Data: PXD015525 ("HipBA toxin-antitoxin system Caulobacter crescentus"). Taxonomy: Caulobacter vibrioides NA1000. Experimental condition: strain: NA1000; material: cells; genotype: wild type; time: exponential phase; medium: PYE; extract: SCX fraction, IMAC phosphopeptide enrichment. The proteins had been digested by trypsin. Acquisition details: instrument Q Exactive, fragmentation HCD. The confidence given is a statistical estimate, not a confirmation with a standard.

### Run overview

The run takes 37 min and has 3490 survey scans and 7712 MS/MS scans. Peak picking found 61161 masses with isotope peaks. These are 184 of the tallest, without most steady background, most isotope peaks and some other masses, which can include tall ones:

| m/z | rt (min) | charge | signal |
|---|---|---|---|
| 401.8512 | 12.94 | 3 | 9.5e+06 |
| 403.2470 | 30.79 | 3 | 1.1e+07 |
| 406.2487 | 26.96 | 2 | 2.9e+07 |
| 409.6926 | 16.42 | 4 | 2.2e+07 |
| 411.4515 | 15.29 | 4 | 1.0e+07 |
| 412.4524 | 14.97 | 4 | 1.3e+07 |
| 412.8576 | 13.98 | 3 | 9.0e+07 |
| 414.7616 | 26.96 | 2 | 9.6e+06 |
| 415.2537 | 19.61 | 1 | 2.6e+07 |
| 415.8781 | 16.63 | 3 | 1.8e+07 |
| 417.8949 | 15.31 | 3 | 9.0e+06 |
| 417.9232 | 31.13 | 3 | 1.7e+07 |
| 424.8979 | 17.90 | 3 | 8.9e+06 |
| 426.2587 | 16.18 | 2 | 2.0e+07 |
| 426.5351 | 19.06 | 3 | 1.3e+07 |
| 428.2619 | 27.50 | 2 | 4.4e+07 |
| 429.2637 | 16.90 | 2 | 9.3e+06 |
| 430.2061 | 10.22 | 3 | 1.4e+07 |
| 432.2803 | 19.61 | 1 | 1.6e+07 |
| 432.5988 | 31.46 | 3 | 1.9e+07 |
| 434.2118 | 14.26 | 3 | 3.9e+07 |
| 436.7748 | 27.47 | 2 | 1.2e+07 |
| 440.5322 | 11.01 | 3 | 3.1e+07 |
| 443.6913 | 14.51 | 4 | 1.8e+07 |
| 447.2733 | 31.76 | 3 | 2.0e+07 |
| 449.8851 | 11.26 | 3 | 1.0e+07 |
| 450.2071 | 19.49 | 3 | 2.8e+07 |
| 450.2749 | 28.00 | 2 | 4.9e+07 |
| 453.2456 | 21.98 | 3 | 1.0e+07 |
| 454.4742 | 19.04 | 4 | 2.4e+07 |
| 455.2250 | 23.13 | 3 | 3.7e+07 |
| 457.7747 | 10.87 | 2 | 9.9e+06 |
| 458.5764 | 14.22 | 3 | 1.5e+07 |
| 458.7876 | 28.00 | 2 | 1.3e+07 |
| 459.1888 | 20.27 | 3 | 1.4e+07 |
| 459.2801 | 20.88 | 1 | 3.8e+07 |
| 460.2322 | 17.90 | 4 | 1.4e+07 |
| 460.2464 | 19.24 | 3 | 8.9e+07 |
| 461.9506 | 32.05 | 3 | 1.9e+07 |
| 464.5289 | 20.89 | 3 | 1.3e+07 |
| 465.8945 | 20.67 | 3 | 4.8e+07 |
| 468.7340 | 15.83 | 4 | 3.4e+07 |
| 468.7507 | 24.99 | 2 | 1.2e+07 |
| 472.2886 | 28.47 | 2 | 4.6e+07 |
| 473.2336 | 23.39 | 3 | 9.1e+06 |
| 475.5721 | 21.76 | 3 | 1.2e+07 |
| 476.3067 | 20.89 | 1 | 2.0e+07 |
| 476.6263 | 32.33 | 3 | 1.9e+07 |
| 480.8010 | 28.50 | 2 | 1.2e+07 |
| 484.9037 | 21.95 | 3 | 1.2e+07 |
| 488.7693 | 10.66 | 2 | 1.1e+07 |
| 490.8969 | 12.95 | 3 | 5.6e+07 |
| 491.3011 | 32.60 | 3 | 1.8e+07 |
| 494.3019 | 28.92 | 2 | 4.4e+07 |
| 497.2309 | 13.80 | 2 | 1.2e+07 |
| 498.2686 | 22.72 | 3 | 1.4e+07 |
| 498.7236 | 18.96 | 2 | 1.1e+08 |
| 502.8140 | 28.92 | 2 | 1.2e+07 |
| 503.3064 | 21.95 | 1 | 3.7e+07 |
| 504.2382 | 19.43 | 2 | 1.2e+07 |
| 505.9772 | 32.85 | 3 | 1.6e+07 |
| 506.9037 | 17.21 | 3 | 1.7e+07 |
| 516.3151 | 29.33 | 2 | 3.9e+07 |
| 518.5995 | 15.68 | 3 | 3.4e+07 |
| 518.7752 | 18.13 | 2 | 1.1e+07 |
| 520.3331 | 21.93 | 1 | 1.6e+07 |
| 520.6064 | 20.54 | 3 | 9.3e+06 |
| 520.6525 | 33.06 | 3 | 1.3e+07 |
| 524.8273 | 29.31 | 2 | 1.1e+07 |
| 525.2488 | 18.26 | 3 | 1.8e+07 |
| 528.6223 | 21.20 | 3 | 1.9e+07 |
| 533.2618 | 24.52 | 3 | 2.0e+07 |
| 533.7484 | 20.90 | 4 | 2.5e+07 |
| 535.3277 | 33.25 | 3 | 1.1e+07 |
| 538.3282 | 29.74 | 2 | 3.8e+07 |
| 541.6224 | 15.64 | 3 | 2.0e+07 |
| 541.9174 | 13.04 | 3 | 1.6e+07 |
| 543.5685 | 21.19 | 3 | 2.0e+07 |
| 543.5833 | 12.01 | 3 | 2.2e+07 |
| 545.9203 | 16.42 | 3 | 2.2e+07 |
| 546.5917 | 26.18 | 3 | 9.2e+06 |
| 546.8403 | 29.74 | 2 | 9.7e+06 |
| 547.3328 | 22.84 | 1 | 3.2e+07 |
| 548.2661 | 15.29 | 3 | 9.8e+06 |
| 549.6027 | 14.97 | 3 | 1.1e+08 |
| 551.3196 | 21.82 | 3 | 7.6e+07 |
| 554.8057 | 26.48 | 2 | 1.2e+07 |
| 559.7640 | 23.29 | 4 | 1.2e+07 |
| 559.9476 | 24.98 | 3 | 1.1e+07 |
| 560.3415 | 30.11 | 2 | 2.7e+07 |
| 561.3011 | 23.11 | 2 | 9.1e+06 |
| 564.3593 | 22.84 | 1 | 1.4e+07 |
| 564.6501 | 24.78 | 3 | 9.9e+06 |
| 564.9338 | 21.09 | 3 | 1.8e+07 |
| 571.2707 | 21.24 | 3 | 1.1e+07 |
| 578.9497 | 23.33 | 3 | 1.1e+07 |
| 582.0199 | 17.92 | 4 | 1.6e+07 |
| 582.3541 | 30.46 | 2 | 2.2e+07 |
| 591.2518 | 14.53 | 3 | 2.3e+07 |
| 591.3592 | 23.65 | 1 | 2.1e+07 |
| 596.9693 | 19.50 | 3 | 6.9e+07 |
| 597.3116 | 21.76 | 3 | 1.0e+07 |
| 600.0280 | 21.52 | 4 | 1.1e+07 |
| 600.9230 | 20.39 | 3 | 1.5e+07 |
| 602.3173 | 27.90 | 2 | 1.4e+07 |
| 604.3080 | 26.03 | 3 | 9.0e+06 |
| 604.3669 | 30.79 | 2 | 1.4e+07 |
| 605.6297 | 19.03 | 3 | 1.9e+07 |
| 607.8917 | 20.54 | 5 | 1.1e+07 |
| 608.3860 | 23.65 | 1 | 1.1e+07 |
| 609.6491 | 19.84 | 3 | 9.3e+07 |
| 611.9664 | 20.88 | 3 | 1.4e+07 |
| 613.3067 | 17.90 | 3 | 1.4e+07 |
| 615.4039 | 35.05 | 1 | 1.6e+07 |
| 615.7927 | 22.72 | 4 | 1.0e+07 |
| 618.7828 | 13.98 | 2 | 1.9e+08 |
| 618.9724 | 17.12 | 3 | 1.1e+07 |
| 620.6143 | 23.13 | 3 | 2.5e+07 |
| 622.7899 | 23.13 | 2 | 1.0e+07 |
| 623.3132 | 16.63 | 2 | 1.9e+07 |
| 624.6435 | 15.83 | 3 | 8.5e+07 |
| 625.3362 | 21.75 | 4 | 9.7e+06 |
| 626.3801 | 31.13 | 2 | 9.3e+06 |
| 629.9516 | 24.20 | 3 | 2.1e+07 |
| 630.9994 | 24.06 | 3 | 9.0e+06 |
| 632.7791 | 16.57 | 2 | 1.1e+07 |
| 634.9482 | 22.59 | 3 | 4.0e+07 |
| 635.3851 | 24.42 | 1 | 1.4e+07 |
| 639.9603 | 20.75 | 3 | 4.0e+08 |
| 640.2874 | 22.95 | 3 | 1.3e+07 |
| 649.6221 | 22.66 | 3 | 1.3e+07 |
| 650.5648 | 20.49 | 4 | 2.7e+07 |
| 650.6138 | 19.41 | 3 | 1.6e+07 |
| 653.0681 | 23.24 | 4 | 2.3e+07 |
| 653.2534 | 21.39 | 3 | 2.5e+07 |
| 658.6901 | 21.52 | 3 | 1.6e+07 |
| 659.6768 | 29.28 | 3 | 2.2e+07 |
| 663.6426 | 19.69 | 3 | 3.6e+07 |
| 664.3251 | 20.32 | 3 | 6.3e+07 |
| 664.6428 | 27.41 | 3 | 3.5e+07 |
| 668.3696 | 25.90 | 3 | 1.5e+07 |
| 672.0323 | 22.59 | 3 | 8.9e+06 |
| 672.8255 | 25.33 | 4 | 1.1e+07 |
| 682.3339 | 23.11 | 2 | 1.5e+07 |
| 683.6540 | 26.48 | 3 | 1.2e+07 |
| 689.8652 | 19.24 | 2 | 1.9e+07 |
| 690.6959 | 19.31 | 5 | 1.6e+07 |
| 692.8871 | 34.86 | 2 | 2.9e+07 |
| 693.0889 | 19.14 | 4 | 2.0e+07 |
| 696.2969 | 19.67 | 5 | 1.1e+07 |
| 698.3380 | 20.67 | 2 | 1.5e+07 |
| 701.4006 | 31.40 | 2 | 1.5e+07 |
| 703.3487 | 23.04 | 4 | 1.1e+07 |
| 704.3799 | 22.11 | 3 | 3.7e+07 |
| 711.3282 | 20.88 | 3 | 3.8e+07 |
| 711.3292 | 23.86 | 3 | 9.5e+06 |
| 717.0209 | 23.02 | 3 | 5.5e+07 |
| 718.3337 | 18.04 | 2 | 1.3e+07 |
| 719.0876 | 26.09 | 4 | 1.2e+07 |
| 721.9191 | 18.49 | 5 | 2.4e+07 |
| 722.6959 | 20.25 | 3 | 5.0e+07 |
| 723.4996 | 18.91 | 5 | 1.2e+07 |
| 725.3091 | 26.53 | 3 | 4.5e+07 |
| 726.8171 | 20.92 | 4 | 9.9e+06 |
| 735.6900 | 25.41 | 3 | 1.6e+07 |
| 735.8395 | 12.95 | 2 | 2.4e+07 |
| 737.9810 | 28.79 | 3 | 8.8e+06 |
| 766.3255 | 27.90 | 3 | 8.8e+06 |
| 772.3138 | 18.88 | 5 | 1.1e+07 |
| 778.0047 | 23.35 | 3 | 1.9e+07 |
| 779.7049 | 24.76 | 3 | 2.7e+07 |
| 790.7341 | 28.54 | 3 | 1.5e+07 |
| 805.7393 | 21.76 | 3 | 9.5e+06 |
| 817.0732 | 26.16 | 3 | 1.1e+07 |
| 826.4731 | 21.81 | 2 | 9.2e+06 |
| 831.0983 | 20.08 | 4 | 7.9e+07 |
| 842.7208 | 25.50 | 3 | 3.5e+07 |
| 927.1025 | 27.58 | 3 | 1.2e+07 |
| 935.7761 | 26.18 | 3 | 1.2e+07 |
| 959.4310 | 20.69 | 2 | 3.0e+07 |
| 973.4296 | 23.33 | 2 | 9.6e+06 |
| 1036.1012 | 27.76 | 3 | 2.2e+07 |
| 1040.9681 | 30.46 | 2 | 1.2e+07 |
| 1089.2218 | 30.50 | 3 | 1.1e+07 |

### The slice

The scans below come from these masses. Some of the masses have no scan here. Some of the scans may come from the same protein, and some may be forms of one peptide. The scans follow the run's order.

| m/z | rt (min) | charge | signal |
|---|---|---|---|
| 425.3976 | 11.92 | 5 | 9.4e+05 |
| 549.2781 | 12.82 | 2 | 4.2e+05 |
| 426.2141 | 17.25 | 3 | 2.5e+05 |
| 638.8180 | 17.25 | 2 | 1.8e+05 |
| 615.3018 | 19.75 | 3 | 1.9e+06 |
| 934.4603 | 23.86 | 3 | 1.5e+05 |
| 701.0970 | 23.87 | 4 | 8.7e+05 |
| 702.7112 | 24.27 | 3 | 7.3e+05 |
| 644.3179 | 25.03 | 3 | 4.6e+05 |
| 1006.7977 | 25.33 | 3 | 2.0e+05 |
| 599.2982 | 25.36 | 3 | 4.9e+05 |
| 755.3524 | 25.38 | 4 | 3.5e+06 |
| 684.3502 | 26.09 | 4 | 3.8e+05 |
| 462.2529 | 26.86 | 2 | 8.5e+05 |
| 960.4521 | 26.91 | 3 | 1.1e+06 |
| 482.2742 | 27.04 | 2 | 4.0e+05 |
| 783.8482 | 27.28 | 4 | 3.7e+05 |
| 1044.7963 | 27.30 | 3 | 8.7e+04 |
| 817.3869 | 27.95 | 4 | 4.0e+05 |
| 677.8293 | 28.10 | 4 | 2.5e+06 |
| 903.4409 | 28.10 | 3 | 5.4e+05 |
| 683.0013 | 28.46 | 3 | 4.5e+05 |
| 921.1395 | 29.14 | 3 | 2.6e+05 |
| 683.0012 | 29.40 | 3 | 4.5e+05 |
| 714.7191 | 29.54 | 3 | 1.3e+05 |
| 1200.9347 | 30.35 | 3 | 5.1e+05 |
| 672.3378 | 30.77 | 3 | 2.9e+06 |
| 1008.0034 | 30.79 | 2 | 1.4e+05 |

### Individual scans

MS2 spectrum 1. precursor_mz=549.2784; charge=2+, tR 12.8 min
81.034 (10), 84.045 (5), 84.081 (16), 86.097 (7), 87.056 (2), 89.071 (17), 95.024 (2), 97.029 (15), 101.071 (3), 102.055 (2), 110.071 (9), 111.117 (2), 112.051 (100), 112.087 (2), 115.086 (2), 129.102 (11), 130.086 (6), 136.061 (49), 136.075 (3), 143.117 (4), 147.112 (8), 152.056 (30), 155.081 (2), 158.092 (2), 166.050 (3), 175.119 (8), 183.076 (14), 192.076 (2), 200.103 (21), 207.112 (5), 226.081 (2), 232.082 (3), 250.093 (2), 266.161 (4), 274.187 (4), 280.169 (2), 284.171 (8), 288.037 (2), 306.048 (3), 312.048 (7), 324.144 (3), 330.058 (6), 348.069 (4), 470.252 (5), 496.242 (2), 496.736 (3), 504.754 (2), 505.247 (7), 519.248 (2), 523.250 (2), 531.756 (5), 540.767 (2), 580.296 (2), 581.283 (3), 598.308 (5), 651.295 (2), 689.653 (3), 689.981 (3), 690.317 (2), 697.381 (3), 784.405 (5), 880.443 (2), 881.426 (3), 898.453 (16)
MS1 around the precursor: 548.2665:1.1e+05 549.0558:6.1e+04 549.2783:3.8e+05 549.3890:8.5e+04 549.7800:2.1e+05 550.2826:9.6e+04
Fragment ions: 147.112 y1, 284.171 y2, 470.252 y3, 598.308 y4, 697.381 y5, 784.405 y6, 898.453 y7, 200.103 b2, 129.102 y1-H2O, 130.086 y1-NH3, 266.161 y2-H2O, 580.296 y4-H2O, 581.283 y4-NH3, 880.443 y7-H2O, 881.426 y7-NH3, 504.754 y8-H2O++, 505.247 y8-NH3++, 183.076 b2-NH3, 540.767 precursor-NH3++, 84.045 Imm-Q-NH3, 84.081 Imm-K-NH3, 87.056 Imm-N, 101.071 Imm-Q, 110.071 Imm-H
Candidate peptides:
1. AQNSVQWHK: very strong
Protein: Acylamino-acid-releasing enzyme (CCNA_02065, A0A0H3C9P9)

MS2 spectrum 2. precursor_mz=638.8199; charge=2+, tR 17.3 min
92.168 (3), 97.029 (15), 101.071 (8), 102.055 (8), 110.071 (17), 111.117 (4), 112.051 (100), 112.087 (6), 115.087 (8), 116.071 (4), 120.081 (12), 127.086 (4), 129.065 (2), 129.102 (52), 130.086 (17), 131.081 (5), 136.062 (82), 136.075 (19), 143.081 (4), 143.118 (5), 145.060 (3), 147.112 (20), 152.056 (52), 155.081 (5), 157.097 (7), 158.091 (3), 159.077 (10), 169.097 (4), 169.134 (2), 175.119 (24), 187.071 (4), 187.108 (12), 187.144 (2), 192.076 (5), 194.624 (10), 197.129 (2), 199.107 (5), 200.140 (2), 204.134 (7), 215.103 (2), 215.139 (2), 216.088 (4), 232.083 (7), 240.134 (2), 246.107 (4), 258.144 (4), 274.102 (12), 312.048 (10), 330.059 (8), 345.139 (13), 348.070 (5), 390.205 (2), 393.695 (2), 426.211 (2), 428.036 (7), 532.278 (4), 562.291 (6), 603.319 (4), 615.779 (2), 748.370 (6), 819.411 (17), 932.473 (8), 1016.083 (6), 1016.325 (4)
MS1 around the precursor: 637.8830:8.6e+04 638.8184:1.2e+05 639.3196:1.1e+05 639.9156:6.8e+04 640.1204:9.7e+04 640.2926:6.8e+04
Fragment ions: 147.112 y1, 204.134 y2, 562.291 y5, 748.370 y6, 819.411 y7, 159.077 b2, 274.102 b3, 345.139 b4, 129.102 y1-H2O, 130.086 y1-NH3, 187.108 y2-NH3, 131.081 a2, 246.107 a3, 112.087 Imm-R-NH3
Candidate peptides:
1. SADAIAWSRDGK: very strong
Protein: Acylamino-acid-releasing enzyme (CCNA_02065, A0A0H3C9P9)

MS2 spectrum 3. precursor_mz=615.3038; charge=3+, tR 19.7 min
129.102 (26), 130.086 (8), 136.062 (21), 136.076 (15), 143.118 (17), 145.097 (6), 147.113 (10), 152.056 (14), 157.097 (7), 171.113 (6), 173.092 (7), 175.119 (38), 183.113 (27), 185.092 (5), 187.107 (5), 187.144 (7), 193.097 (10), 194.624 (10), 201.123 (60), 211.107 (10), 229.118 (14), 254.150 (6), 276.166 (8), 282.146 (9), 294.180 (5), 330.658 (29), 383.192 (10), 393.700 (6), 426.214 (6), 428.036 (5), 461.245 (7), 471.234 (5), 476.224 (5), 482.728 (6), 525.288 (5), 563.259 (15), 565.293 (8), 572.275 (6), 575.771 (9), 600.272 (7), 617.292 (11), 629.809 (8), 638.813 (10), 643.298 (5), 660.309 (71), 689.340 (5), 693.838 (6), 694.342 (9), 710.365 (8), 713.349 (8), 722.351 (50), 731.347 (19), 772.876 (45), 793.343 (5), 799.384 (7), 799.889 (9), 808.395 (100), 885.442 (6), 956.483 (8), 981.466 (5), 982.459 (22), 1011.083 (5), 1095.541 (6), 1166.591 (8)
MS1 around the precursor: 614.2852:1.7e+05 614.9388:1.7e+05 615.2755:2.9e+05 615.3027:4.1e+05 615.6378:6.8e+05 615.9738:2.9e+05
Fragment ions: 175.119 y1, 476.224 y3, 563.259 y4, 660.309 y5, 330.658 y5++, 731.347 y6, 565.293 y9++, 629.809 y10++, 693.838 y11++, 722.351 y12++, 772.876 y13++, 808.395 y14++, 229.118 b2, 799.384 y14-H2O++, 799.889 y14-NH3++, 211.107 b2-H2O, 282.146 b3-H2O, 383.192 b4-H2O, 982.459 b9-H2O, 1095.541 b10-H2O, 1166.591 b11-H2O, 201.123 a2, 143.118 int(VA-CO), 145.097 int(AT-CO), 157.097 int(PS-CO), 171.113 int(VA), 173.092 int(AT), 185.092 int(PS), 471.234 int(GQER), 694.342 y11++ iso1
Candidate peptides:
1. EVATGQERELAPSWDR: very strong
Protein: Acylamino-acid-releasing enzyme (CCNA_02065, A0A0H3C9P9)

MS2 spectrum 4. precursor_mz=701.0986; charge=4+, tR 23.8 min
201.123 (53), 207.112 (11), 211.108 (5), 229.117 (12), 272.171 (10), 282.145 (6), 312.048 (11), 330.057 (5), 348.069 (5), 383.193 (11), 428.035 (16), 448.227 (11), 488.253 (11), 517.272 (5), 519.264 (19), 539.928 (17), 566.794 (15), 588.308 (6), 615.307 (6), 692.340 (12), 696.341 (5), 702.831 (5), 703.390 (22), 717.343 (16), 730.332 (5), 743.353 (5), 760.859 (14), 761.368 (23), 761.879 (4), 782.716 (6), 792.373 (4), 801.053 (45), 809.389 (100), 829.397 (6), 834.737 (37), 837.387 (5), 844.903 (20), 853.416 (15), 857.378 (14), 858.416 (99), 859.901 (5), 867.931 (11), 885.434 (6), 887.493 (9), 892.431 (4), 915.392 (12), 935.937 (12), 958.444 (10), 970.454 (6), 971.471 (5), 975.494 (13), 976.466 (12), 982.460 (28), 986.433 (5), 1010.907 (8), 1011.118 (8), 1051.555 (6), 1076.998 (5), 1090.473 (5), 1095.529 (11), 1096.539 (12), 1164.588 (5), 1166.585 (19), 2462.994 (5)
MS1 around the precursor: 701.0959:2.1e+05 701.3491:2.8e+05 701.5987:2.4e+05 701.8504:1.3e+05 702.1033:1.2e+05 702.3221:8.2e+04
Fragment ions: 448.227 y3, 519.264 y4, 703.390 y6, 976.466 y9, 566.794 y10++, 717.343 y12++, 760.859 y13++, 809.389 y14++, 539.928 y14+++, 844.903 y15++, 696.341 y18+++, 801.053 y21+++, 834.737 y22+++, 858.416 y23+++, 229.117 b2, 615.307 y11-H2O++, 892.431 y16-H2O++, 211.108 b2-H2O, 282.145 b3-H2O, 383.193 b4-H2O, 853.416 b8-H2O, 982.460 b9-H2O, 1095.529 b10-H2O, 1166.585 b11-H2O, 1076.998 b20-NH3++, 201.123 a2, 1096.539 b10-H2O iso1
Candidate peptides:
1. EVATGQERELAPSWDRSADAIAWSR: very strong
Protein: Acylamino-acid-releasing enzyme (CCNA_02065, A0A0H3C9P9)

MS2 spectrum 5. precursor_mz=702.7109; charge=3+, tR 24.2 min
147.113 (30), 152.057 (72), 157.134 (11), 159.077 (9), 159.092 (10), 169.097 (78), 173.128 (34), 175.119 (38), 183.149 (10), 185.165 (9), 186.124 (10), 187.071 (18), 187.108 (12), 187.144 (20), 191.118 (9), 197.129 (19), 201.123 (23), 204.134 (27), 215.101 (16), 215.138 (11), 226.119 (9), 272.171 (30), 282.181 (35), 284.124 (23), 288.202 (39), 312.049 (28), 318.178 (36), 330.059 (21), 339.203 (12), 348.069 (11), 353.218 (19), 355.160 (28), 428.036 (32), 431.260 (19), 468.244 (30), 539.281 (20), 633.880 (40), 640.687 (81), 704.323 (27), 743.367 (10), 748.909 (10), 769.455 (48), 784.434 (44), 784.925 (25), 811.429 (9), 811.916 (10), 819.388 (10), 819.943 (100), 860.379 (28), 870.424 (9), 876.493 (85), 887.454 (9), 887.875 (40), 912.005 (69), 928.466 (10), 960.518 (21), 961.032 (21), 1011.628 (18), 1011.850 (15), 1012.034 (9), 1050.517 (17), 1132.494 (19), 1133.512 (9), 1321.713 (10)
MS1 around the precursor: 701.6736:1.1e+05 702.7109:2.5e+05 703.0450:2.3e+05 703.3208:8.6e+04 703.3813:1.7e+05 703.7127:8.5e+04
Fragment ions: 147.113 y1, 204.134 y2, 318.178 y3, 431.260 y4, 769.455 y7, 633.880 y11++, 748.909 y13++, 784.434 y14++, 819.943 y15++, 876.493 y16++, 912.005 y17++, 640.687 y18+++, 187.071 b2, 284.124 b3, 355.160 b4, 468.244 b5, 539.281 b6, 186.124 y2-H2O, 187.108 y2-NH3, 811.429 y15-NH3++, 159.077 a2, 169.097 int(PA), 282.181 int(PAL), 339.203 int(PIQ), 353.218 int(PALA)
Candidate peptides:
1. ADPALAADDERVLPIQINGK: very strong
Protein: Leucine--tRNA ligase (leuS, B8GW27)

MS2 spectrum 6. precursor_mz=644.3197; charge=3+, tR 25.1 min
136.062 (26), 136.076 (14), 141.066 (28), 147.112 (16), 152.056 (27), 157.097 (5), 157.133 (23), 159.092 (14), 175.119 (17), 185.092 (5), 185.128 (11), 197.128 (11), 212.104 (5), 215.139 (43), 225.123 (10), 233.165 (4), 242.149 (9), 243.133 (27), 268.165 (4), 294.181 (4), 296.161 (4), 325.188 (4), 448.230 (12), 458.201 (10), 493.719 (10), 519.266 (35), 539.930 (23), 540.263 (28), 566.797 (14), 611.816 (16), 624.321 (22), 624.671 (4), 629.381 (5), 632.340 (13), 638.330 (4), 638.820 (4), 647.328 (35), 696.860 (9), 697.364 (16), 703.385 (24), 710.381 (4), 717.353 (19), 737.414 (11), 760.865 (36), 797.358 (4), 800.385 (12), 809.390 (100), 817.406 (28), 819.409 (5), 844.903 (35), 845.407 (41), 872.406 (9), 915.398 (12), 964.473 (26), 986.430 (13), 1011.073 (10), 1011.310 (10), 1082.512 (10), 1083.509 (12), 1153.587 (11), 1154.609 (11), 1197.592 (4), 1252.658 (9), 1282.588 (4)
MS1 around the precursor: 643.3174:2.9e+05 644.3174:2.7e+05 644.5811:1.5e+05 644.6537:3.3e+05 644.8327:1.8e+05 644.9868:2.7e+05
Compared with scan 4, the neutral mass is about 870.43 Da lighter. Recurring here: that scan's y4, y6, y10++, y12++, y13++, y14++, y14+++ and y15++.
Fragment ions: 175.119 y1, 448.230 y3, 519.266 y4, 632.340 y5, 703.385 y6, 566.797 y10++, 717.353 y12++, 760.865 y13++, 809.390 y14++, 539.930 y14+++, 844.903 y15++, 243.133 b2, 800.385 y14-H2O++, 225.123 b2-H2O, 296.161 b3-H2O, 1282.588 b12-NH3, 215.139 a2, 157.097 int(PS-CO), 157.133 int(LA-CO), 185.092 int(PS), 185.128 int(LA), 159.092 Imm-W, 540.263 y14+++ iso1, 845.407 y15++ iso1
Candidate peptides:
1. ELAPSWDRSADAIAWSR: very strong
Protein: Acylamino-acid-releasing enzyme (CCNA_02065, A0A0H3C9P9)

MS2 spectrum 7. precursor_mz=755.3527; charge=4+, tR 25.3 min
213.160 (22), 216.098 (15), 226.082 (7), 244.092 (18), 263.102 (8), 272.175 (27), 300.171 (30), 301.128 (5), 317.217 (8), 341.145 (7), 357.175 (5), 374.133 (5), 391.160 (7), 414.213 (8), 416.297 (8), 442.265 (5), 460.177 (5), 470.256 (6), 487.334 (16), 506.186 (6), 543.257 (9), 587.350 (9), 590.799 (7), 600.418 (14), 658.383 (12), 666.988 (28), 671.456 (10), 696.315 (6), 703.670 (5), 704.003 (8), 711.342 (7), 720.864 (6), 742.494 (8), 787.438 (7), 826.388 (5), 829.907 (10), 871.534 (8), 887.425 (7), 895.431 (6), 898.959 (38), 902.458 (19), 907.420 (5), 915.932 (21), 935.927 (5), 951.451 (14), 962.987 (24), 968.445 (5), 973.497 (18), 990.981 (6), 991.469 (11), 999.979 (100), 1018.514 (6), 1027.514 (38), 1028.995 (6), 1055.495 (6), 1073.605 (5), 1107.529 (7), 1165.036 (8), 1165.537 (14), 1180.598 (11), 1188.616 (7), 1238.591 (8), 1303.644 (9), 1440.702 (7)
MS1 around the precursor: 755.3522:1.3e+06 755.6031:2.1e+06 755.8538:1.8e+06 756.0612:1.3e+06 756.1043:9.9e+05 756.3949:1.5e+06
Fragment ions: 416.297 y3, 487.334 y4, 600.418 y5, 671.456 y6, 742.494 y7, 871.534 y8, 1073.605 y10, 1188.616 y11, 1303.644 y12, 1440.702 y13, 720.864 y13++, 829.907 y15++, 887.425 y16++, 915.932 y17++, 951.451 y18++, 999.979 y19++, 666.988 y19+++, 1107.529 y21++, 1165.036 y22++, 300.171 b2, 414.213 b3, 543.257 b4, 907.420 y17-NH3++, 990.981 y19-H2O++, 991.469 y19-NH3++, 1055.495 y20-NH3++, 272.175 a2, 216.098 int(SQ), 226.082 int(NE-H2O), 244.092 int(NE), 263.102 int(FD), 301.128 int(WN), 341.145 int(PAGD), 391.160 int(NEF), 506.186 int(NEFD), 1165.537 y22++ iso1
Candidate peptides:
1. LWNEFDSQPAGDFAHDDSDEAALALRK: very strong
Protein: Leucine--tRNA ligase (leuS, B8GW27)
Further peaks fit a co-eluting peptide: VLEGAPAREGAEIADEAGNVIGK/3 at m/z 756.06, with 213.160 b2, 317.217 y3, 587.350 y6, 658.383 y7, 902.458 y9, 973.497 y10, 1180.598 b12

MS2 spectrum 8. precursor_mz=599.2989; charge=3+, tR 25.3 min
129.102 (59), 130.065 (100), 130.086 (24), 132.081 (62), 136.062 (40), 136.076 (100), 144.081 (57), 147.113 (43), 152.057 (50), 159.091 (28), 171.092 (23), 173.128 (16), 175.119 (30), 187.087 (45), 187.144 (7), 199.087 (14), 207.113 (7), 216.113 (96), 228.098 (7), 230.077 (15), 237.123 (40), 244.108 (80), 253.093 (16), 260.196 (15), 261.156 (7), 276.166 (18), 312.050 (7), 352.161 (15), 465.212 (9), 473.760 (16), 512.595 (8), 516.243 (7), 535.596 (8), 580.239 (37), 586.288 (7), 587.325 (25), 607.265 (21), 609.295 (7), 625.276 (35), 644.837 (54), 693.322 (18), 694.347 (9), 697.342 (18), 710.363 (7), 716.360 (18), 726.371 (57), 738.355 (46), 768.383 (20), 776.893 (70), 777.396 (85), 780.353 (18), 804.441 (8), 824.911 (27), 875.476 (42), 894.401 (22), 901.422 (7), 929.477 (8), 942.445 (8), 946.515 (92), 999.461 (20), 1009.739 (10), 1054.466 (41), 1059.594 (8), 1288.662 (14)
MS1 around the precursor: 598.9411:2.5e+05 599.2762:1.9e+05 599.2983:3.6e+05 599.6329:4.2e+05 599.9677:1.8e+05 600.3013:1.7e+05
Fragment ions: 147.113 y1, 260.196 y2, 804.441 y6, 875.476 y7, 946.515 y8, 473.760 y8++, 1059.594 y9, 587.325 y10++, 1288.662 y11, 644.837 y11++, 726.371 y12++, 776.893 y13++, 244.108 b2, 129.102 y1-H2O, 130.086 y1-NH3, 929.477 y8-NH3, 768.383 y13-NH3++, 216.113 a2, 230.077 int(DN), 136.076 Imm-Y, 159.091 Imm-W, 777.396 y13++ iso1
Candidate peptides:
1. GWTYDNIAAMREQLK: very strong
Protein: Leucine--tRNA ligase (leuS, B8GW27)
Further peaks fit a co-eluting peptide: HDVSWLYNSLDGM(+15.99)GGK/3 at m/z 598.94, with 253.093 b2, 261.156 y3, 352.161 b3, 465.212 y5, 580.239 y6, 625.276 b5, 693.322 y7, 738.355 b6, 780.353 y8, 894.401 y9, 901.422 b7

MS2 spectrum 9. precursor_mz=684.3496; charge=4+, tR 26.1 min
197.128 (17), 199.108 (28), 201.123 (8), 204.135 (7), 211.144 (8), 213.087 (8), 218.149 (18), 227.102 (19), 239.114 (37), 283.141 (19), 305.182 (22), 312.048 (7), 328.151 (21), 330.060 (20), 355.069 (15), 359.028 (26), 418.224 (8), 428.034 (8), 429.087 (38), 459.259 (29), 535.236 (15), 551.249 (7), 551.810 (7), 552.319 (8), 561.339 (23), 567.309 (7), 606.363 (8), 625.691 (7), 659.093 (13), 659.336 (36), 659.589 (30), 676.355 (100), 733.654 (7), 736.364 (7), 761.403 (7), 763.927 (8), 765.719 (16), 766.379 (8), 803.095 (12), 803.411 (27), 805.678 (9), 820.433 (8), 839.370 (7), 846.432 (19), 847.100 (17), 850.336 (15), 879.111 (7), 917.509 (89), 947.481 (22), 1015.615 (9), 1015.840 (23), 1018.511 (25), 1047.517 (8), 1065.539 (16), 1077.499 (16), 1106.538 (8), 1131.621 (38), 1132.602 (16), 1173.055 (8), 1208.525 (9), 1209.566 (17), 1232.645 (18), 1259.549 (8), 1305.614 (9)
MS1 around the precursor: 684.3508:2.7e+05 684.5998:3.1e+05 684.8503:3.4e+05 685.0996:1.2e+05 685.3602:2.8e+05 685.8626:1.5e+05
Fragment ions: 218.149 y2, 606.363 y6, 917.509 y9, 459.259 y9++, 551.810 y11++, 763.927 y15++, 736.364 y20+++, 803.095 y22+++, 199.108 b2, 328.151 b3, 1077.499 b9, 1208.525 b10, 1209.566 b22++, 201.123 y2-NH3, 820.433 y16-H2O++
Candidate peptides:
1. TPELSYDRDMPIVDGKPDVAAFVAK: strong
Protein: Alkaline phosphatase (CCNA_00487, A0A0H3C5Z5)

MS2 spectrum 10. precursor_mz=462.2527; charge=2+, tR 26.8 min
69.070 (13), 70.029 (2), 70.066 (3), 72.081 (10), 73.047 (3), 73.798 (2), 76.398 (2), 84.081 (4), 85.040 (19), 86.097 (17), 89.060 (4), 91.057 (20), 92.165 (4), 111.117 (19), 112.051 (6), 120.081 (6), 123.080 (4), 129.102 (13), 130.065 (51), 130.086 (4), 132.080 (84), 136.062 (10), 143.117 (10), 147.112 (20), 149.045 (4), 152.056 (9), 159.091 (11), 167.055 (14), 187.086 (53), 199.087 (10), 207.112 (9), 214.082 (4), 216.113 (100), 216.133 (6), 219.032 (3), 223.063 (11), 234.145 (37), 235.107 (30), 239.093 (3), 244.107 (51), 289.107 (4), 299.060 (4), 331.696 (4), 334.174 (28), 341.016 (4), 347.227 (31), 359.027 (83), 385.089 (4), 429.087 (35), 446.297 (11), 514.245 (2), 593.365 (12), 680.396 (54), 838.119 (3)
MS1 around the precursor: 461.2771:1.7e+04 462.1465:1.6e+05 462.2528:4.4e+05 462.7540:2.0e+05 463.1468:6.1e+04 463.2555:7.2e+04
Fragment ions: 147.112 y1, 234.145 y2, 347.227 y3, 446.297 y4, 593.365 y5, 680.396 y6, 244.107 b2, 129.102 y1-H2O, 130.086 y1-NH3, 216.133 y2-H2O, 331.696 y6-H2O++, 216.113 a2, 334.174 int(SFV), 72.081 Imm-V, 84.081 Imm-K-NH3, 86.097 Imm-L/I, 120.081 Imm-F, 159.091 Imm-W
Candidate peptides:
1. GWSFVLSK: very strong
Protein: Acylamino-acid-releasing enzyme (CCNA_02065, A0A0H3C9P9)

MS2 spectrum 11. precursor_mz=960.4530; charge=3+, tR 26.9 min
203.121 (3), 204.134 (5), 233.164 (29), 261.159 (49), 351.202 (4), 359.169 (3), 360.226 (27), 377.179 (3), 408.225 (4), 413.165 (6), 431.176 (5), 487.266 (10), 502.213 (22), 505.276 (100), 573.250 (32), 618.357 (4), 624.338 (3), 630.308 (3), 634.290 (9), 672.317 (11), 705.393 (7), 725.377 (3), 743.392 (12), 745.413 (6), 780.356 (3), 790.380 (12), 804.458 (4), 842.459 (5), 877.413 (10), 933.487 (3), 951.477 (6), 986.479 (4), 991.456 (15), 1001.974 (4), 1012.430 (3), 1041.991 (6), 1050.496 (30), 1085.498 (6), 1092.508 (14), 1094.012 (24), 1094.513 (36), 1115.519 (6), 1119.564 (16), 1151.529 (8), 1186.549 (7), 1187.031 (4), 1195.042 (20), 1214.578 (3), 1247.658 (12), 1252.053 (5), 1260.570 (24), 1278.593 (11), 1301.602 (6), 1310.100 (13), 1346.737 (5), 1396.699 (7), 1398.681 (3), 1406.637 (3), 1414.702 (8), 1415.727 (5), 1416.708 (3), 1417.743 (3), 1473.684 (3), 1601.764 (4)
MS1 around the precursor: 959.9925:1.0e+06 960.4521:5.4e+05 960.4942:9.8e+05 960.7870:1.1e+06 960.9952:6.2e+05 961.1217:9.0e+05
Fragment ions: 634.290 y5, 790.380 y7, 991.456 y9, 1092.508 y10, 1278.593 y11, 1406.637 y12, 1050.496 y18++, 1094.012 y19++, 1151.529 y20++, 1195.042 y21++, 1260.570 y22++, 1310.100 y23++, 261.159 b2, 360.226 b3, 780.356 b7, 877.413 b8, 630.308 b11++, 1473.684 b13, 1601.764 b14, 1001.974 b17++, 1041.991 y18-NH3++, 1186.549 y21-NH3++, 1252.053 y22-NH3++, 1301.602 y23-NH3++, 1085.498 b10-H2O, 233.164 a2, 1094.513 y19++ iso1
Candidate peptides:
1. LFVMSDSPPERDVQWTNSGVEGSWR: very strong
Protein: Leucine--tRNA ligase (leuS, B8GW27)

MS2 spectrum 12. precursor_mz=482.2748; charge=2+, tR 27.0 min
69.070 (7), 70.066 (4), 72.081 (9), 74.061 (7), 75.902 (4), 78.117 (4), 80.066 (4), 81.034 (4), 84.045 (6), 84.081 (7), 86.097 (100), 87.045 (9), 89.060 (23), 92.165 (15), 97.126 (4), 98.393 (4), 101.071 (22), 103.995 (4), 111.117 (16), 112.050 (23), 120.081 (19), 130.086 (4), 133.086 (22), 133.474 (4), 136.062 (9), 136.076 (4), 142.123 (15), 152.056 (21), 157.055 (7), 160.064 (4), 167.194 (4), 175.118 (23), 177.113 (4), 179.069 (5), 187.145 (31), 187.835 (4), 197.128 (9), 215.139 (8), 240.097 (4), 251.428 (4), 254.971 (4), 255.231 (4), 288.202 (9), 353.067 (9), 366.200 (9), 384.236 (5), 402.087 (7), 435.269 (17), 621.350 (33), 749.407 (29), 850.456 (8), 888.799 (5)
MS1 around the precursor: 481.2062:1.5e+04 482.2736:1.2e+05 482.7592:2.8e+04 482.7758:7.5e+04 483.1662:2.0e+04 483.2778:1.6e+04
Fragment ions: 175.118 y1, 288.202 y2, 435.269 y3, 621.350 y4, 749.407 y5, 850.456 y6, 215.139 b2, 197.128 b2-H2O, 187.145 a2, 74.061 Imm-T, 84.045 Imm-Q-NH3, 86.097 Imm-L/I, 101.071 Imm-Q, 120.081 Imm-F
Candidate peptides:
1. LTQWFLR: very strong
Protein: Leucine--tRNA ligase (leuS, B8GW27)

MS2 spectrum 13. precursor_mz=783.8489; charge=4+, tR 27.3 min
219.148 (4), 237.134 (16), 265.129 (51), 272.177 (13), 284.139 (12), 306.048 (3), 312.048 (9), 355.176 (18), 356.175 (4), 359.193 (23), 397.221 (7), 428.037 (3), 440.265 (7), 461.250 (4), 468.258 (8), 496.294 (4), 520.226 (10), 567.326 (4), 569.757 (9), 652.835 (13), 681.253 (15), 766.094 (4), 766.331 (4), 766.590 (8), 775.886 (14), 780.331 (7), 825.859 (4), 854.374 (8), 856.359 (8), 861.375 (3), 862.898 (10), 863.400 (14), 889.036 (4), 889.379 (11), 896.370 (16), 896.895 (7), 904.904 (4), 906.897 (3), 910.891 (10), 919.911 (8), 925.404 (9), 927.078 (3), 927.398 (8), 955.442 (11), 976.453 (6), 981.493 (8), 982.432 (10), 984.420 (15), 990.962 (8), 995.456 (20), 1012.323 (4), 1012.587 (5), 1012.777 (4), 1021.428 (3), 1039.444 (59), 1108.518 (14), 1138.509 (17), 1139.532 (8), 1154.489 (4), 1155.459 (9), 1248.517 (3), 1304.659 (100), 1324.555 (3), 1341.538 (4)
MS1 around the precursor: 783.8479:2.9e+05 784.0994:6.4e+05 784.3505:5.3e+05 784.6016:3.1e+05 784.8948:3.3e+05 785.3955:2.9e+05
Fragment ions: 359.193 y3, 854.374 y7, 925.404 y8, 982.432 y9, 1039.444 y10, 520.226 y10++, 1138.509 y11, 569.757 y11++, 856.359 y16++, 906.897 y17++, 889.036 y24+++, 766.094 y27++++, 355.176 b3, 468.258 b4, 567.326 b5, 861.375 b15++, 904.904 b16++, 1021.428 y10-H2O, 1324.555 y24-NH3++, 896.370 b16-NH3++, 440.265 a4, 397.221 int(PWI), 496.294 int(PWIV)
Candidate peptides:
1. APWIVAWDDHETANDSWVGGAENHDPDK: strong
Protein: Alkaline phosphatase (CCNA_00487, A0A0H3C5Z5)

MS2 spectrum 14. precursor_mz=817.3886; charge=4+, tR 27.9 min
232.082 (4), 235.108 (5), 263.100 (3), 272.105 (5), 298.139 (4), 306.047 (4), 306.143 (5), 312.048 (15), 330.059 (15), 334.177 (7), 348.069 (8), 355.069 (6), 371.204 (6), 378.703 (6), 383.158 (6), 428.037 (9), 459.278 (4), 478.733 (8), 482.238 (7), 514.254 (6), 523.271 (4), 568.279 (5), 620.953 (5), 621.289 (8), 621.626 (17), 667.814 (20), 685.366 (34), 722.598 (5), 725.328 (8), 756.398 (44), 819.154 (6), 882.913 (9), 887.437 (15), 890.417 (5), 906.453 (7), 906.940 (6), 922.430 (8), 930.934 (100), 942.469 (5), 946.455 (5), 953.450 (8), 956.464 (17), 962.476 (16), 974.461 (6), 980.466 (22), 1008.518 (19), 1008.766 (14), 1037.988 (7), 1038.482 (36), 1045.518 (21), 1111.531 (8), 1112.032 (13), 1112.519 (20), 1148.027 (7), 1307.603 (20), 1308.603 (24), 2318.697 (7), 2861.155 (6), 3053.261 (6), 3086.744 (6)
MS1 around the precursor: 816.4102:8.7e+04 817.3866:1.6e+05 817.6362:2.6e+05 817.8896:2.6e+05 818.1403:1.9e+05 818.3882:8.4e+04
Fragment ions: 459.278 y3, 962.476 y8, 667.814 y11++, 725.328 y12++, 930.934 y16++, 620.953 y16+++, 980.466 y17++, 1037.988 y18++, 371.204 b3, 685.366 b6, 756.398 b7, 378.703 b7++, 887.437 b8, 974.461 b9, 1045.518 b10, 1307.603 b12, 922.430 y16-NH3++, 482.238 b4-NH3, 568.279 b5-H2O, 334.177 b6-H2O++, 956.464 b9-H2O, 478.733 b9-H2O++, 514.254 b10-H2O++, 235.108 int(FD-CO), 263.100 int(FD), 306.143 int(SAF), 621.289 y16+++ iso1, 621.626 y16+++ iso2, 1308.603 b12 iso1
Candidate peptides:
1. RVDQSVAMSAFDVPSNLDAWDGYPADRQR: strong
Protein: Alkaline phosphatase (CCNA_00487, A0A0H3C5Z5)

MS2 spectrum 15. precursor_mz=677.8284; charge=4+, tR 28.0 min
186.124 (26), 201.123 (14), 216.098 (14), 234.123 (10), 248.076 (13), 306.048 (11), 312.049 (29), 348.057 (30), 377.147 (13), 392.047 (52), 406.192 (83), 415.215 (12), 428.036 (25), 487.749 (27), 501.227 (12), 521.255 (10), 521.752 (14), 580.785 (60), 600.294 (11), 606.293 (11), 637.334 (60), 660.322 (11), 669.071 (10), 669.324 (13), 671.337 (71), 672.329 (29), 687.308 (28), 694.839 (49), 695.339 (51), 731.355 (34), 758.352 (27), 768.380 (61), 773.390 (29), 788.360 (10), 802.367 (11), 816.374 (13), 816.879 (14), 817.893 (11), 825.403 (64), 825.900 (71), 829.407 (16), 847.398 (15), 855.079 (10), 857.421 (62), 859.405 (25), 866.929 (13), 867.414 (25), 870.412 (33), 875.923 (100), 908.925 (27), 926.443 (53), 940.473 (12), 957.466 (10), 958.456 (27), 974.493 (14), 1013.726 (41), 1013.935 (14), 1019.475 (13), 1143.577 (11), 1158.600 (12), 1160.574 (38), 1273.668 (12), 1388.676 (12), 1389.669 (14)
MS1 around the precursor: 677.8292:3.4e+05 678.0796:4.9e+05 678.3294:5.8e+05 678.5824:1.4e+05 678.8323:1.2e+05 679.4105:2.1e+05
Fragment ions: 406.192 y4, 731.355 y7, 974.493 y9, 487.749 y9++, 1160.574 y10, 580.785 y10++, 1273.668 y11, 637.334 y11++, 1388.676 y12, 694.839 y12++, 768.380 y13++, 825.403 y14++, 875.923 y15++, 926.443 y16++, 1019.475 y17++, 870.412 y23+++, 600.294 b6, 671.337 b7, 857.421 b8, 958.456 b9, 957.466 y9-NH3, 816.879 y14-NH3++, 866.929 y15-H2O++, 867.414 y15-NH3++, 521.255 b10-H2O++, 521.752 b10-NH3++, 859.405 b15-NH3++, 186.124 int(GK), 216.098 int(TN), 377.147 int(NFD), 695.339 y12++ iso1, 825.900 y14++ iso1, 1389.669 y12 iso1
Candidate peptides:
1. VAGKDEAWTTNFDIWSRPLDGSDK: very strong
Protein: Acylamino-acid-releasing enzyme (CCNA_02065, A0A0H3C9P9)

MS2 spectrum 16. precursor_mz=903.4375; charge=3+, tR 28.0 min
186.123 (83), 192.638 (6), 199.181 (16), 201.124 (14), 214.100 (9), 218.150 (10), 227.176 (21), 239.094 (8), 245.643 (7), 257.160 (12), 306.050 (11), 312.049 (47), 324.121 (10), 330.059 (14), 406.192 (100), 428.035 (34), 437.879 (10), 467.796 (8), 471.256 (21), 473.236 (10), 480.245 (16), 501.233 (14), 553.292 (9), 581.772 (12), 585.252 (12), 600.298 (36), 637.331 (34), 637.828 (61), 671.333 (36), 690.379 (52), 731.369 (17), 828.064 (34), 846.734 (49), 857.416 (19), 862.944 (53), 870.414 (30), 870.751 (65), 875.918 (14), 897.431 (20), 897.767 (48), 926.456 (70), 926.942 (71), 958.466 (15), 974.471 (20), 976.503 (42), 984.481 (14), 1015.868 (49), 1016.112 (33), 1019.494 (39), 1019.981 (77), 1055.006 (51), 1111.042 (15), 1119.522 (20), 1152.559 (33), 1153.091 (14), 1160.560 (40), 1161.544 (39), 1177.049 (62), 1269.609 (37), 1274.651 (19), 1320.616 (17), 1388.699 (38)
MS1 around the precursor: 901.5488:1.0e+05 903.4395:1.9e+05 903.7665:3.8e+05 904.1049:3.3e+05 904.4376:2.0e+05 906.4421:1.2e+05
Same neutral mass as scan 15, at another charge and at about the same time. The peaks in common include scan 15's y7, y9, y10, y11++, y12, y15++, y16++ and y17++.
Fragment ions: 406.192 y4, 731.369 y7, 974.471 y9, 1160.560 y10, 637.331 y11++, 1388.699 y12, 875.918 y15++, 926.456 y16++, 1019.494 y17++, 1055.006 y18++, 1119.522 y19++, 1177.049 y20++, 1269.609 y22++, 846.734 y22+++, 471.256 b5, 600.298 b6, 671.333 b7, 857.416 b8, 958.466 b9, 1320.616 b12, 870.414 y8-NH3, 897.431 precursor-H2O+++, 897.767 precursor-NH3+++, 186.123 int(GK), 257.160 int(AGK), 585.252 int(PLDGSD)
Candidate peptides:
1. VAGKDEAWTTNFDIWSRPLDGSDK: very strong
Protein: Acylamino-acid-releasing enzyme (CCNA_02065, A0A0H3C9P9)

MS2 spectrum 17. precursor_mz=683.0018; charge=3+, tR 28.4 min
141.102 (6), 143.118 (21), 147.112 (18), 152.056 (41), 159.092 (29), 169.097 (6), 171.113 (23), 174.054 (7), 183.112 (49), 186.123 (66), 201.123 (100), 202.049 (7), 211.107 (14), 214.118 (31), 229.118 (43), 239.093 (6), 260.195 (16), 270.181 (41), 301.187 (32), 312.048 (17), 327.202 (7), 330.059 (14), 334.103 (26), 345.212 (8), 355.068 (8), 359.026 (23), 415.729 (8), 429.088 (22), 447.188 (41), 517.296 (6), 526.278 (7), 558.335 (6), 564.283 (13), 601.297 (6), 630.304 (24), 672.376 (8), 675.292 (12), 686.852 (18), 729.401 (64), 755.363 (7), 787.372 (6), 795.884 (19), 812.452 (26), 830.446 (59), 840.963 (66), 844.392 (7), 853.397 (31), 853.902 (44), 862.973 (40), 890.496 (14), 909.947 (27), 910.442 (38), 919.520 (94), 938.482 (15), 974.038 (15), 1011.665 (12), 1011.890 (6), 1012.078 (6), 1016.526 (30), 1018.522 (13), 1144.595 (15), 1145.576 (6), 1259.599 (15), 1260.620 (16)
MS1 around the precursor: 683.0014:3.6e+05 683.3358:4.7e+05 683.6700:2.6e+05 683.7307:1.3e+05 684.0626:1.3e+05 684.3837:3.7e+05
Fragment ions: 147.112 y1, 301.187 y3, 558.335 y5, 672.376 y6, 729.401 y7, 830.446 y8, 415.729 y8++, 1016.526 y9, 1144.595 y10, 1259.599 y11, 630.304 y11++, 686.852 y12++, 795.884 y13++, 853.397 y14++, 909.947 y15++, 229.118 b2, 675.292 b5, 186.123 y2-H2O, 564.283 y10-NH3++, 787.372 y13-NH3++, 844.392 y14-H2O++, 211.107 b2-H2O, 201.123 a2, 334.103 int(DW(+31.99)), 447.188 int(LDW(+31.99)), 159.092 Imm-W, 853.902 y14++ iso1, 910.442 y15++ iso1
Candidate peptides:
1. EVLDW(+31.99)LDQWTGNTRPGK: strong
Protein: Acylamino-acid-releasing enzyme (CCNA_02065, A0A0H3C9P9)

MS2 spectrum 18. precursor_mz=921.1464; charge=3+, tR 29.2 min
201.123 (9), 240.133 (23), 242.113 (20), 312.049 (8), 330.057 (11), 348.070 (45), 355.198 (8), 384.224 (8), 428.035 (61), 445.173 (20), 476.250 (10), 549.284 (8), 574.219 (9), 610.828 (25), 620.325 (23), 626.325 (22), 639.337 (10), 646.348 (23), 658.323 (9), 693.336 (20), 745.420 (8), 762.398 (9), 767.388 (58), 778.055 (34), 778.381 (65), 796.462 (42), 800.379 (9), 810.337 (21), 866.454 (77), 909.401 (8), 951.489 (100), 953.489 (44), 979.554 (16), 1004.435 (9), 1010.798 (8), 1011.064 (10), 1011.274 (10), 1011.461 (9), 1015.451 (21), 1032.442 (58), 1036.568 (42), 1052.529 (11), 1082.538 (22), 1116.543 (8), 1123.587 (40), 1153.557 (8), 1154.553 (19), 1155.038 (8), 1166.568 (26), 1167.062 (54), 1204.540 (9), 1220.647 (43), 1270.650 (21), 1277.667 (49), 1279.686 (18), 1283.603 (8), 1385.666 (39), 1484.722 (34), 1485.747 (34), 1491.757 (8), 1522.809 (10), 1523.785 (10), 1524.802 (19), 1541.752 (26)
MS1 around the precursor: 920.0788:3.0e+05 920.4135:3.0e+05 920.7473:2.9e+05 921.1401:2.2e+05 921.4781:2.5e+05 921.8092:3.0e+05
Fragment ions: 549.284 y5, 620.325 y6, 767.388 y7, 866.454 y8, 979.554 y9, 1036.568 y10, 1220.647 y12, 610.828 y12++, 1277.667 y13, 639.337 y13++, 1491.757 y15, 951.489 b10, 476.250 b10++, 1052.529 b11, 1123.587 b12, 1270.650 b13, 1385.666 b14, 693.336 b14++, 1484.722 b15, 1541.752 b16, 240.133 b3-H2O, 201.123 int(VT), 242.113 int(GPS), 355.198 int(PSGI)
Candidate peptides:
1. VSALTGEGHVTAFDVGPSGIVFASDSLK: strong
Protein: Acylamino-acid-releasing enzyme (CCNA_02065, A0A0H3C9P9)

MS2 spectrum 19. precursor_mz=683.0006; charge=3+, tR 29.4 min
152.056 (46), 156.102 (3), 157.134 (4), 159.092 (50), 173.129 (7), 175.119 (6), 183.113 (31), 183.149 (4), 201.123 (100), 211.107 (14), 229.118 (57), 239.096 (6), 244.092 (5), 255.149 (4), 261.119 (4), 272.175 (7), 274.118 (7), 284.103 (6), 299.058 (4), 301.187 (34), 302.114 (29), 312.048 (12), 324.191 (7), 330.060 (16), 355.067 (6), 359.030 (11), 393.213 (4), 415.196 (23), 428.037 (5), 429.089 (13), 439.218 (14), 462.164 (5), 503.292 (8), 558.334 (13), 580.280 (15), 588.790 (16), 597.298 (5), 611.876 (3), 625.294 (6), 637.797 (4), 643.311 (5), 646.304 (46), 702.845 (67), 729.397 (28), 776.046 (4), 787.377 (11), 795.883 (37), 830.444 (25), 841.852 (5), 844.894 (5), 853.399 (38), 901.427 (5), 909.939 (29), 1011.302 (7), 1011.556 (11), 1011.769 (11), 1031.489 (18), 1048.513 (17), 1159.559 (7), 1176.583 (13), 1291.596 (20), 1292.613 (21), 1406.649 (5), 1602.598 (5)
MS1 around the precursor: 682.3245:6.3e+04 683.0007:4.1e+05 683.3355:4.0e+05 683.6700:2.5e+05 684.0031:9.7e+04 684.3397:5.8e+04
The same precursor as scan 17. A modification may sit on another residue here, which would move the fragments between the two sites. Recurring here: that scan's b2, y3, y5, y7, y8, y13++, y14++ and y15++.
Fragment ions: 301.187 y3, 558.334 y5, 729.397 y7, 830.444 y8, 1048.513 y9, 1176.583 y10, 588.790 y10++, 1291.596 y11, 646.304 y11++, 702.845 y12++, 795.883 y13++, 853.399 y14++, 909.939 y15++, 229.118 b2, 643.311 b5, 1031.489 y9-NH3, 580.280 y10-NH3++, 637.797 y11-NH3++, 787.377 y13-NH3++, 901.427 y15-NH3++, 211.107 b2-H2O, 324.191 b3-H2O, 439.218 b4-H2O, 625.294 b5-H2O, 201.123 a2, 244.092 int(DQ), 274.118 int(DW-CO), 302.114 int(DW), 415.196 int(LDW), 462.164 int(DQW(+31.99)), 159.092 Imm-W
Candidate peptides:
1. EVLDWLDQW(+31.99)TGNTRPGK: strong
Protein: Acylamino-acid-releasing enzyme (CCNA_02065, A0A0H3C9P9)

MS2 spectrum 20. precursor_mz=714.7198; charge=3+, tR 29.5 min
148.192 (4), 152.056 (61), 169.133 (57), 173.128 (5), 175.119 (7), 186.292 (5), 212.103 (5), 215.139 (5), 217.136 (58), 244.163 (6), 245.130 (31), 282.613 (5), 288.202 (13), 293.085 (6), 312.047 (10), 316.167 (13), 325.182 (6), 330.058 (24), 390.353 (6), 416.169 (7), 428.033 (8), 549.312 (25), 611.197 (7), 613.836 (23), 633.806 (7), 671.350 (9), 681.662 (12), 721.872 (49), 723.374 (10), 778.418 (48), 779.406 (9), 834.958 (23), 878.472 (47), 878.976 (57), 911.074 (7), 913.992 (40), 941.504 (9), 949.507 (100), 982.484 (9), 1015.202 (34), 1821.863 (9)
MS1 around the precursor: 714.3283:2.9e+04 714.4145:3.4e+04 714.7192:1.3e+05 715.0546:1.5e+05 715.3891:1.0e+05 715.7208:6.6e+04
Fragment ions: 175.119 y1, 549.312 y9++, 613.836 y10++, 671.350 y11++, 721.872 y12++, 778.418 y13++, 834.958 y14++, 878.472 y15++, 913.992 y16++, 949.507 y17++, 245.130 b2, 316.167 b3, 217.136 a2, 215.139 int(LT), 878.976 y15++ iso1
Candidate peptides:
1. LMAASLLTDEPLRLTNMPR: very strong
Protein: UDP-N-acetylglucosamine 1-carboxyvinyltransferase (murA, B8GZB1)

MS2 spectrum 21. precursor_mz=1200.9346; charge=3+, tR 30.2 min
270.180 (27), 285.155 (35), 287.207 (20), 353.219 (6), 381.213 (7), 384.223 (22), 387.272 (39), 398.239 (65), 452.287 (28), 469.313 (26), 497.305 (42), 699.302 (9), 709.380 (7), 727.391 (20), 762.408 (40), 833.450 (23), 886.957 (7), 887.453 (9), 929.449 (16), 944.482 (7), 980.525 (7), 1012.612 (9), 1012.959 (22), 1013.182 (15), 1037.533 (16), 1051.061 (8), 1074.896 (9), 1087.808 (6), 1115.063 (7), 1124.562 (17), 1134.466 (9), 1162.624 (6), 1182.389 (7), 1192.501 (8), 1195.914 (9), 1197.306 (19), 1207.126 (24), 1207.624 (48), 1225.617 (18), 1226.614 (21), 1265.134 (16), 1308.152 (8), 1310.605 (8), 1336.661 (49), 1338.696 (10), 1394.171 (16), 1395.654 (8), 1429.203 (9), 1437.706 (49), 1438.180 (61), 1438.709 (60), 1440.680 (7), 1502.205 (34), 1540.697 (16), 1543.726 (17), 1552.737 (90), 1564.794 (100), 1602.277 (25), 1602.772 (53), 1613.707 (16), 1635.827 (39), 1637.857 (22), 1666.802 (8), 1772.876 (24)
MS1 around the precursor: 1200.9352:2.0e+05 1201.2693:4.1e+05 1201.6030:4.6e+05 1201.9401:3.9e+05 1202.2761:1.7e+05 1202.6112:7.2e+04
Fragment ions: 387.272 y3, 762.408 y6, 833.450 y7, 980.525 y8, 1037.533 y9, 1124.562 y10, 1225.617 y11, 1338.696 y12, 1564.794 y14, 1635.827 y15, 1772.876 y16, 886.957 y16++, 1207.126 y22++, 1308.152 y24++, 1336.661 y25++, 1394.171 y26++, 1437.706 y27++, 1502.205 y28++, 1552.737 y29++, 1602.277 y30++, 270.180 b3, 398.239 b4, 497.305 b5, 727.391 b7, 929.449 b9, 1207.624 y11-H2O, 1429.203 y27-NH3++, 1543.726 y29-H2O++, 381.213 b4-NH3, 709.380 b7-H2O, 469.313 a5, 285.155 int(GVQ), 384.223 int(GVQV), 887.453 y16++ iso1, 1226.614 y11 iso1, 1602.772 y30++ iso1
Candidate peptides:
1. LGVQVTESDGSDGQQTLLHAPEITSGFAPYDLVR: very strong
Protein: UDP-N-acetylglucosamine 1-carboxyvinyltransferase (murA, B8GZB1)

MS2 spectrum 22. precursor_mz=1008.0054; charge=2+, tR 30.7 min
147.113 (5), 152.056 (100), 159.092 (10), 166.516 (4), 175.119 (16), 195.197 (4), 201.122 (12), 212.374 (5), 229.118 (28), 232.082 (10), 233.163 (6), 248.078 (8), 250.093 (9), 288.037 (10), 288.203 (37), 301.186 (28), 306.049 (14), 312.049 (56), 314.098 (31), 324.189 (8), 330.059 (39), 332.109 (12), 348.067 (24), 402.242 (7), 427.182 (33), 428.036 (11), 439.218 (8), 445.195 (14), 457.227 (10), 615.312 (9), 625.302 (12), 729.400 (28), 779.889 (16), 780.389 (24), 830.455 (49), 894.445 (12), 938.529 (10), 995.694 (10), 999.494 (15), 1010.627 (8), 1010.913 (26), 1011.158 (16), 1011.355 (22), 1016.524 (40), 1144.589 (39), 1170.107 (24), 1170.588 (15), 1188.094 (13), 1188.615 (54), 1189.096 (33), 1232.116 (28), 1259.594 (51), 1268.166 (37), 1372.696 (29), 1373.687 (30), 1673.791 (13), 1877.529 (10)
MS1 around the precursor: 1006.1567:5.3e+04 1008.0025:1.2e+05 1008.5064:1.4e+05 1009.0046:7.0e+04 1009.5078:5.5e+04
Against scan 19, the neutral mass is about 31.98 Da lighter. Recurring here: scan 19's b2, y3, y7 and y8. Moved by the same mass, divided by the ion's charge: that scan's y9 to 1016.524, y10 to 1144.589, y11 to 1259.594, y13++ to 779.889.
Fragment ions: 147.113 y1, 301.186 y3, 729.400 y7, 830.455 y8, 1016.524 y9, 1144.589 y10, 1259.594 y11, 1372.696 y12, 779.889 y13++, 1673.791 y14, 229.118 b2, 457.227 b4, 999.494 b8, 324.189 b3-H2O, 439.218 b4-H2O, 625.302 b5-H2O, 201.122 a2, 159.092 Imm-W, 780.389 y13++ iso1
Candidate peptides:
1. EVLDWLDQWTGNTRPGK: very strong
Protein: Acylamino-acid-releasing enzyme (CCNA_02065, A0A0H3C9P9)

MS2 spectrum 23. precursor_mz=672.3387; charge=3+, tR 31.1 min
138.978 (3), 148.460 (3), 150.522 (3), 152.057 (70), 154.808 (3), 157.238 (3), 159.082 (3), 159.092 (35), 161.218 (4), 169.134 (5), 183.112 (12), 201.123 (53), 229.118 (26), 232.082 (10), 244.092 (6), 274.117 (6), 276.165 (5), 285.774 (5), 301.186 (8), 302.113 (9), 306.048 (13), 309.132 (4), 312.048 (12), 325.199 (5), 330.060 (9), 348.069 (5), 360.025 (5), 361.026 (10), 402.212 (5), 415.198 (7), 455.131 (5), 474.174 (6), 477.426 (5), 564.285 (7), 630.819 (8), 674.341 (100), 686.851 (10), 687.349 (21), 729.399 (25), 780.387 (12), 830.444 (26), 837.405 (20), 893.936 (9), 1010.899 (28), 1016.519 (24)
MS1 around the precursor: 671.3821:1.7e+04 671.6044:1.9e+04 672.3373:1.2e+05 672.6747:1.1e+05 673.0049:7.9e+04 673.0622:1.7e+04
Same neutral mass as scan 22, at another charge and at about the same time. Recurring here: that scan's b2, y3, y7, y8 and y9.
Fragment ions: 301.186 y3, 729.399 y7, 830.444 y8, 1016.519 y9, 686.851 y12++, 837.405 y14++, 893.936 y15++, 229.118 b2, 564.285 y10-NH3++, 201.123 a2, 415.198 int(LDW), 159.092 Imm-W
Candidate peptides:
1. EVLDWLDQWTGNTRPGK: strong
Protein: Acylamino-acid-releasing enzyme (CCNA_02065, A0A0H3C9P9)

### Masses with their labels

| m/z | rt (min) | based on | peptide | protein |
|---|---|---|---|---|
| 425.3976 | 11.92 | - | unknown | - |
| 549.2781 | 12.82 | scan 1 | AQNSVQWHK | Acylamino-acid-releasing enzyme (A0A0H3C9P9) |
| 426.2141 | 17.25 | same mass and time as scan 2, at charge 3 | SADAIAWSRDGK | Acylamino-acid-releasing enzyme (A0A0H3C9P9) |
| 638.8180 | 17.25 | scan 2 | SADAIAWSRDGK | Acylamino-acid-releasing enzyme (A0A0H3C9P9) |
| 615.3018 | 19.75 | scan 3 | EVATGQERELAPSWDR | Acylamino-acid-releasing enzyme (A0A0H3C9P9) |
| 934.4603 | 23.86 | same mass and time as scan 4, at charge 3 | EVATGQERELAPSWDRSADAIAWSR | Acylamino-acid-releasing enzyme (A0A0H3C9P9) |
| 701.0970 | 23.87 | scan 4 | EVATGQERELAPSWDRSADAIAWSR | Acylamino-acid-releasing enzyme (A0A0H3C9P9) |
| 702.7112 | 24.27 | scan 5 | ADPALAADDERVLPIQINGK | leuS |
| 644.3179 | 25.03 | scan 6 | ELAPSWDRSADAIAWSR | Acylamino-acid-releasing enzyme (A0A0H3C9P9) |
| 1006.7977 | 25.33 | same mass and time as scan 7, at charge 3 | LWNEFDSQPAGDFAHDDSDEAALALRK | leuS |
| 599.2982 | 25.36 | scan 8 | GWTYDNIAAMREQLK | leuS |
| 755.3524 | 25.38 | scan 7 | LWNEFDSQPAGDFAHDDSDEAALALRK | leuS |
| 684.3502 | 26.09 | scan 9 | TPELSYDRDMPIVDGKPDVAAFVAK | Alkaline phosphatase (A0A0H3C5Z5) |
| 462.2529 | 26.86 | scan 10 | GWSFVLSK | Acylamino-acid-releasing enzyme (A0A0H3C9P9) |
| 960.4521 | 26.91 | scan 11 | LFVMSDSPPERDVQWTNSGVEGSWR | leuS |
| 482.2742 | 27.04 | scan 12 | LTQWFLR | leuS |
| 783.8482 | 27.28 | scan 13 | APWIVAWDDHETANDSWVGGAENHDPDK | Alkaline phosphatase (A0A0H3C5Z5) |
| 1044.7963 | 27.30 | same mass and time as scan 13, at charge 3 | APWIVAWDDHETANDSWVGGAENHDPDK | Alkaline phosphatase (A0A0H3C5Z5) |
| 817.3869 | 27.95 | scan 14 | RVDQSVAMSAFDVPSNLDAWDGYPADRQR | Alkaline phosphatase (A0A0H3C5Z5) |
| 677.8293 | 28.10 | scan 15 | VAGKDEAWTTNFDIWSRPLDGSDK | Acylamino-acid-releasing enzyme (A0A0H3C9P9) |
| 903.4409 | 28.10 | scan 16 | VAGKDEAWTTNFDIWSRPLDGSDK | Acylamino-acid-releasing enzyme (A0A0H3C9P9) |
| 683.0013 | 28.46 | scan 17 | EVLDW(+31.99)LDQWTGNTRPGK | Acylamino-acid-releasing enzyme (A0A0H3C9P9) |
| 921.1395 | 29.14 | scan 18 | VSALTGEGHVTAFDVGPSGIVFASDSLK | Acylamino-acid-releasing enzyme (A0A0H3C9P9) |
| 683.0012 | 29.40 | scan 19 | EVLDWLDQW(+31.99)TGNTRPGK | Acylamino-acid-releasing enzyme (A0A0H3C9P9) |
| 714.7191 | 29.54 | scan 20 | LMAASLLTDEPLRLTNMPR | murA |
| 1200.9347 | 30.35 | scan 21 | LGVQVTESDGSDGQQTLLHAPEITSGFAPYDLVR | murA |
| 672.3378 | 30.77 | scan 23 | EVLDWLDQWTGNTRPGK | Acylamino-acid-releasing enzyme (A0A0H3C9P9) |
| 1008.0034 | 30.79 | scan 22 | EVLDWLDQWTGNTRPGK | Acylamino-acid-releasing enzyme (A0A0H3C9P9) |

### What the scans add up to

- Scans 1, 2, 3, 4, 6, 10, 15, 16, 17, 18, 19, 22 and 23: 9 peptides of Acylamino-acid-releasing enzyme (CCNA_02065, A0A0H3C9P9). These scans cover residues 259-282, 327-354, 378-405, 535-542 and 675-700 of its 700 residues.
- Scans 5, 7, 8, 11 and 12: 5 peptides of Leucine--tRNA ligase (leuS, B8GW27). These scans cover residues 99-113, 188-194, 648-672, 677-703 and 791-810 of its 861 residues.
- Scans 9, 13 and 14: 3 peptides of Alkaline phosphatase (CCNA_00487, A0A0H3C5Z5). These scans cover residues 231-258, 312-336 and 407-435 of its 564 residues.
- Scans 20 and 21: 2 peptides of UDP-N-acetylglucosamine 1-carboxyvinyltransferase (murA, B8GZB1). These scans cover residues 28-46 and 60-93 of its 429 residues.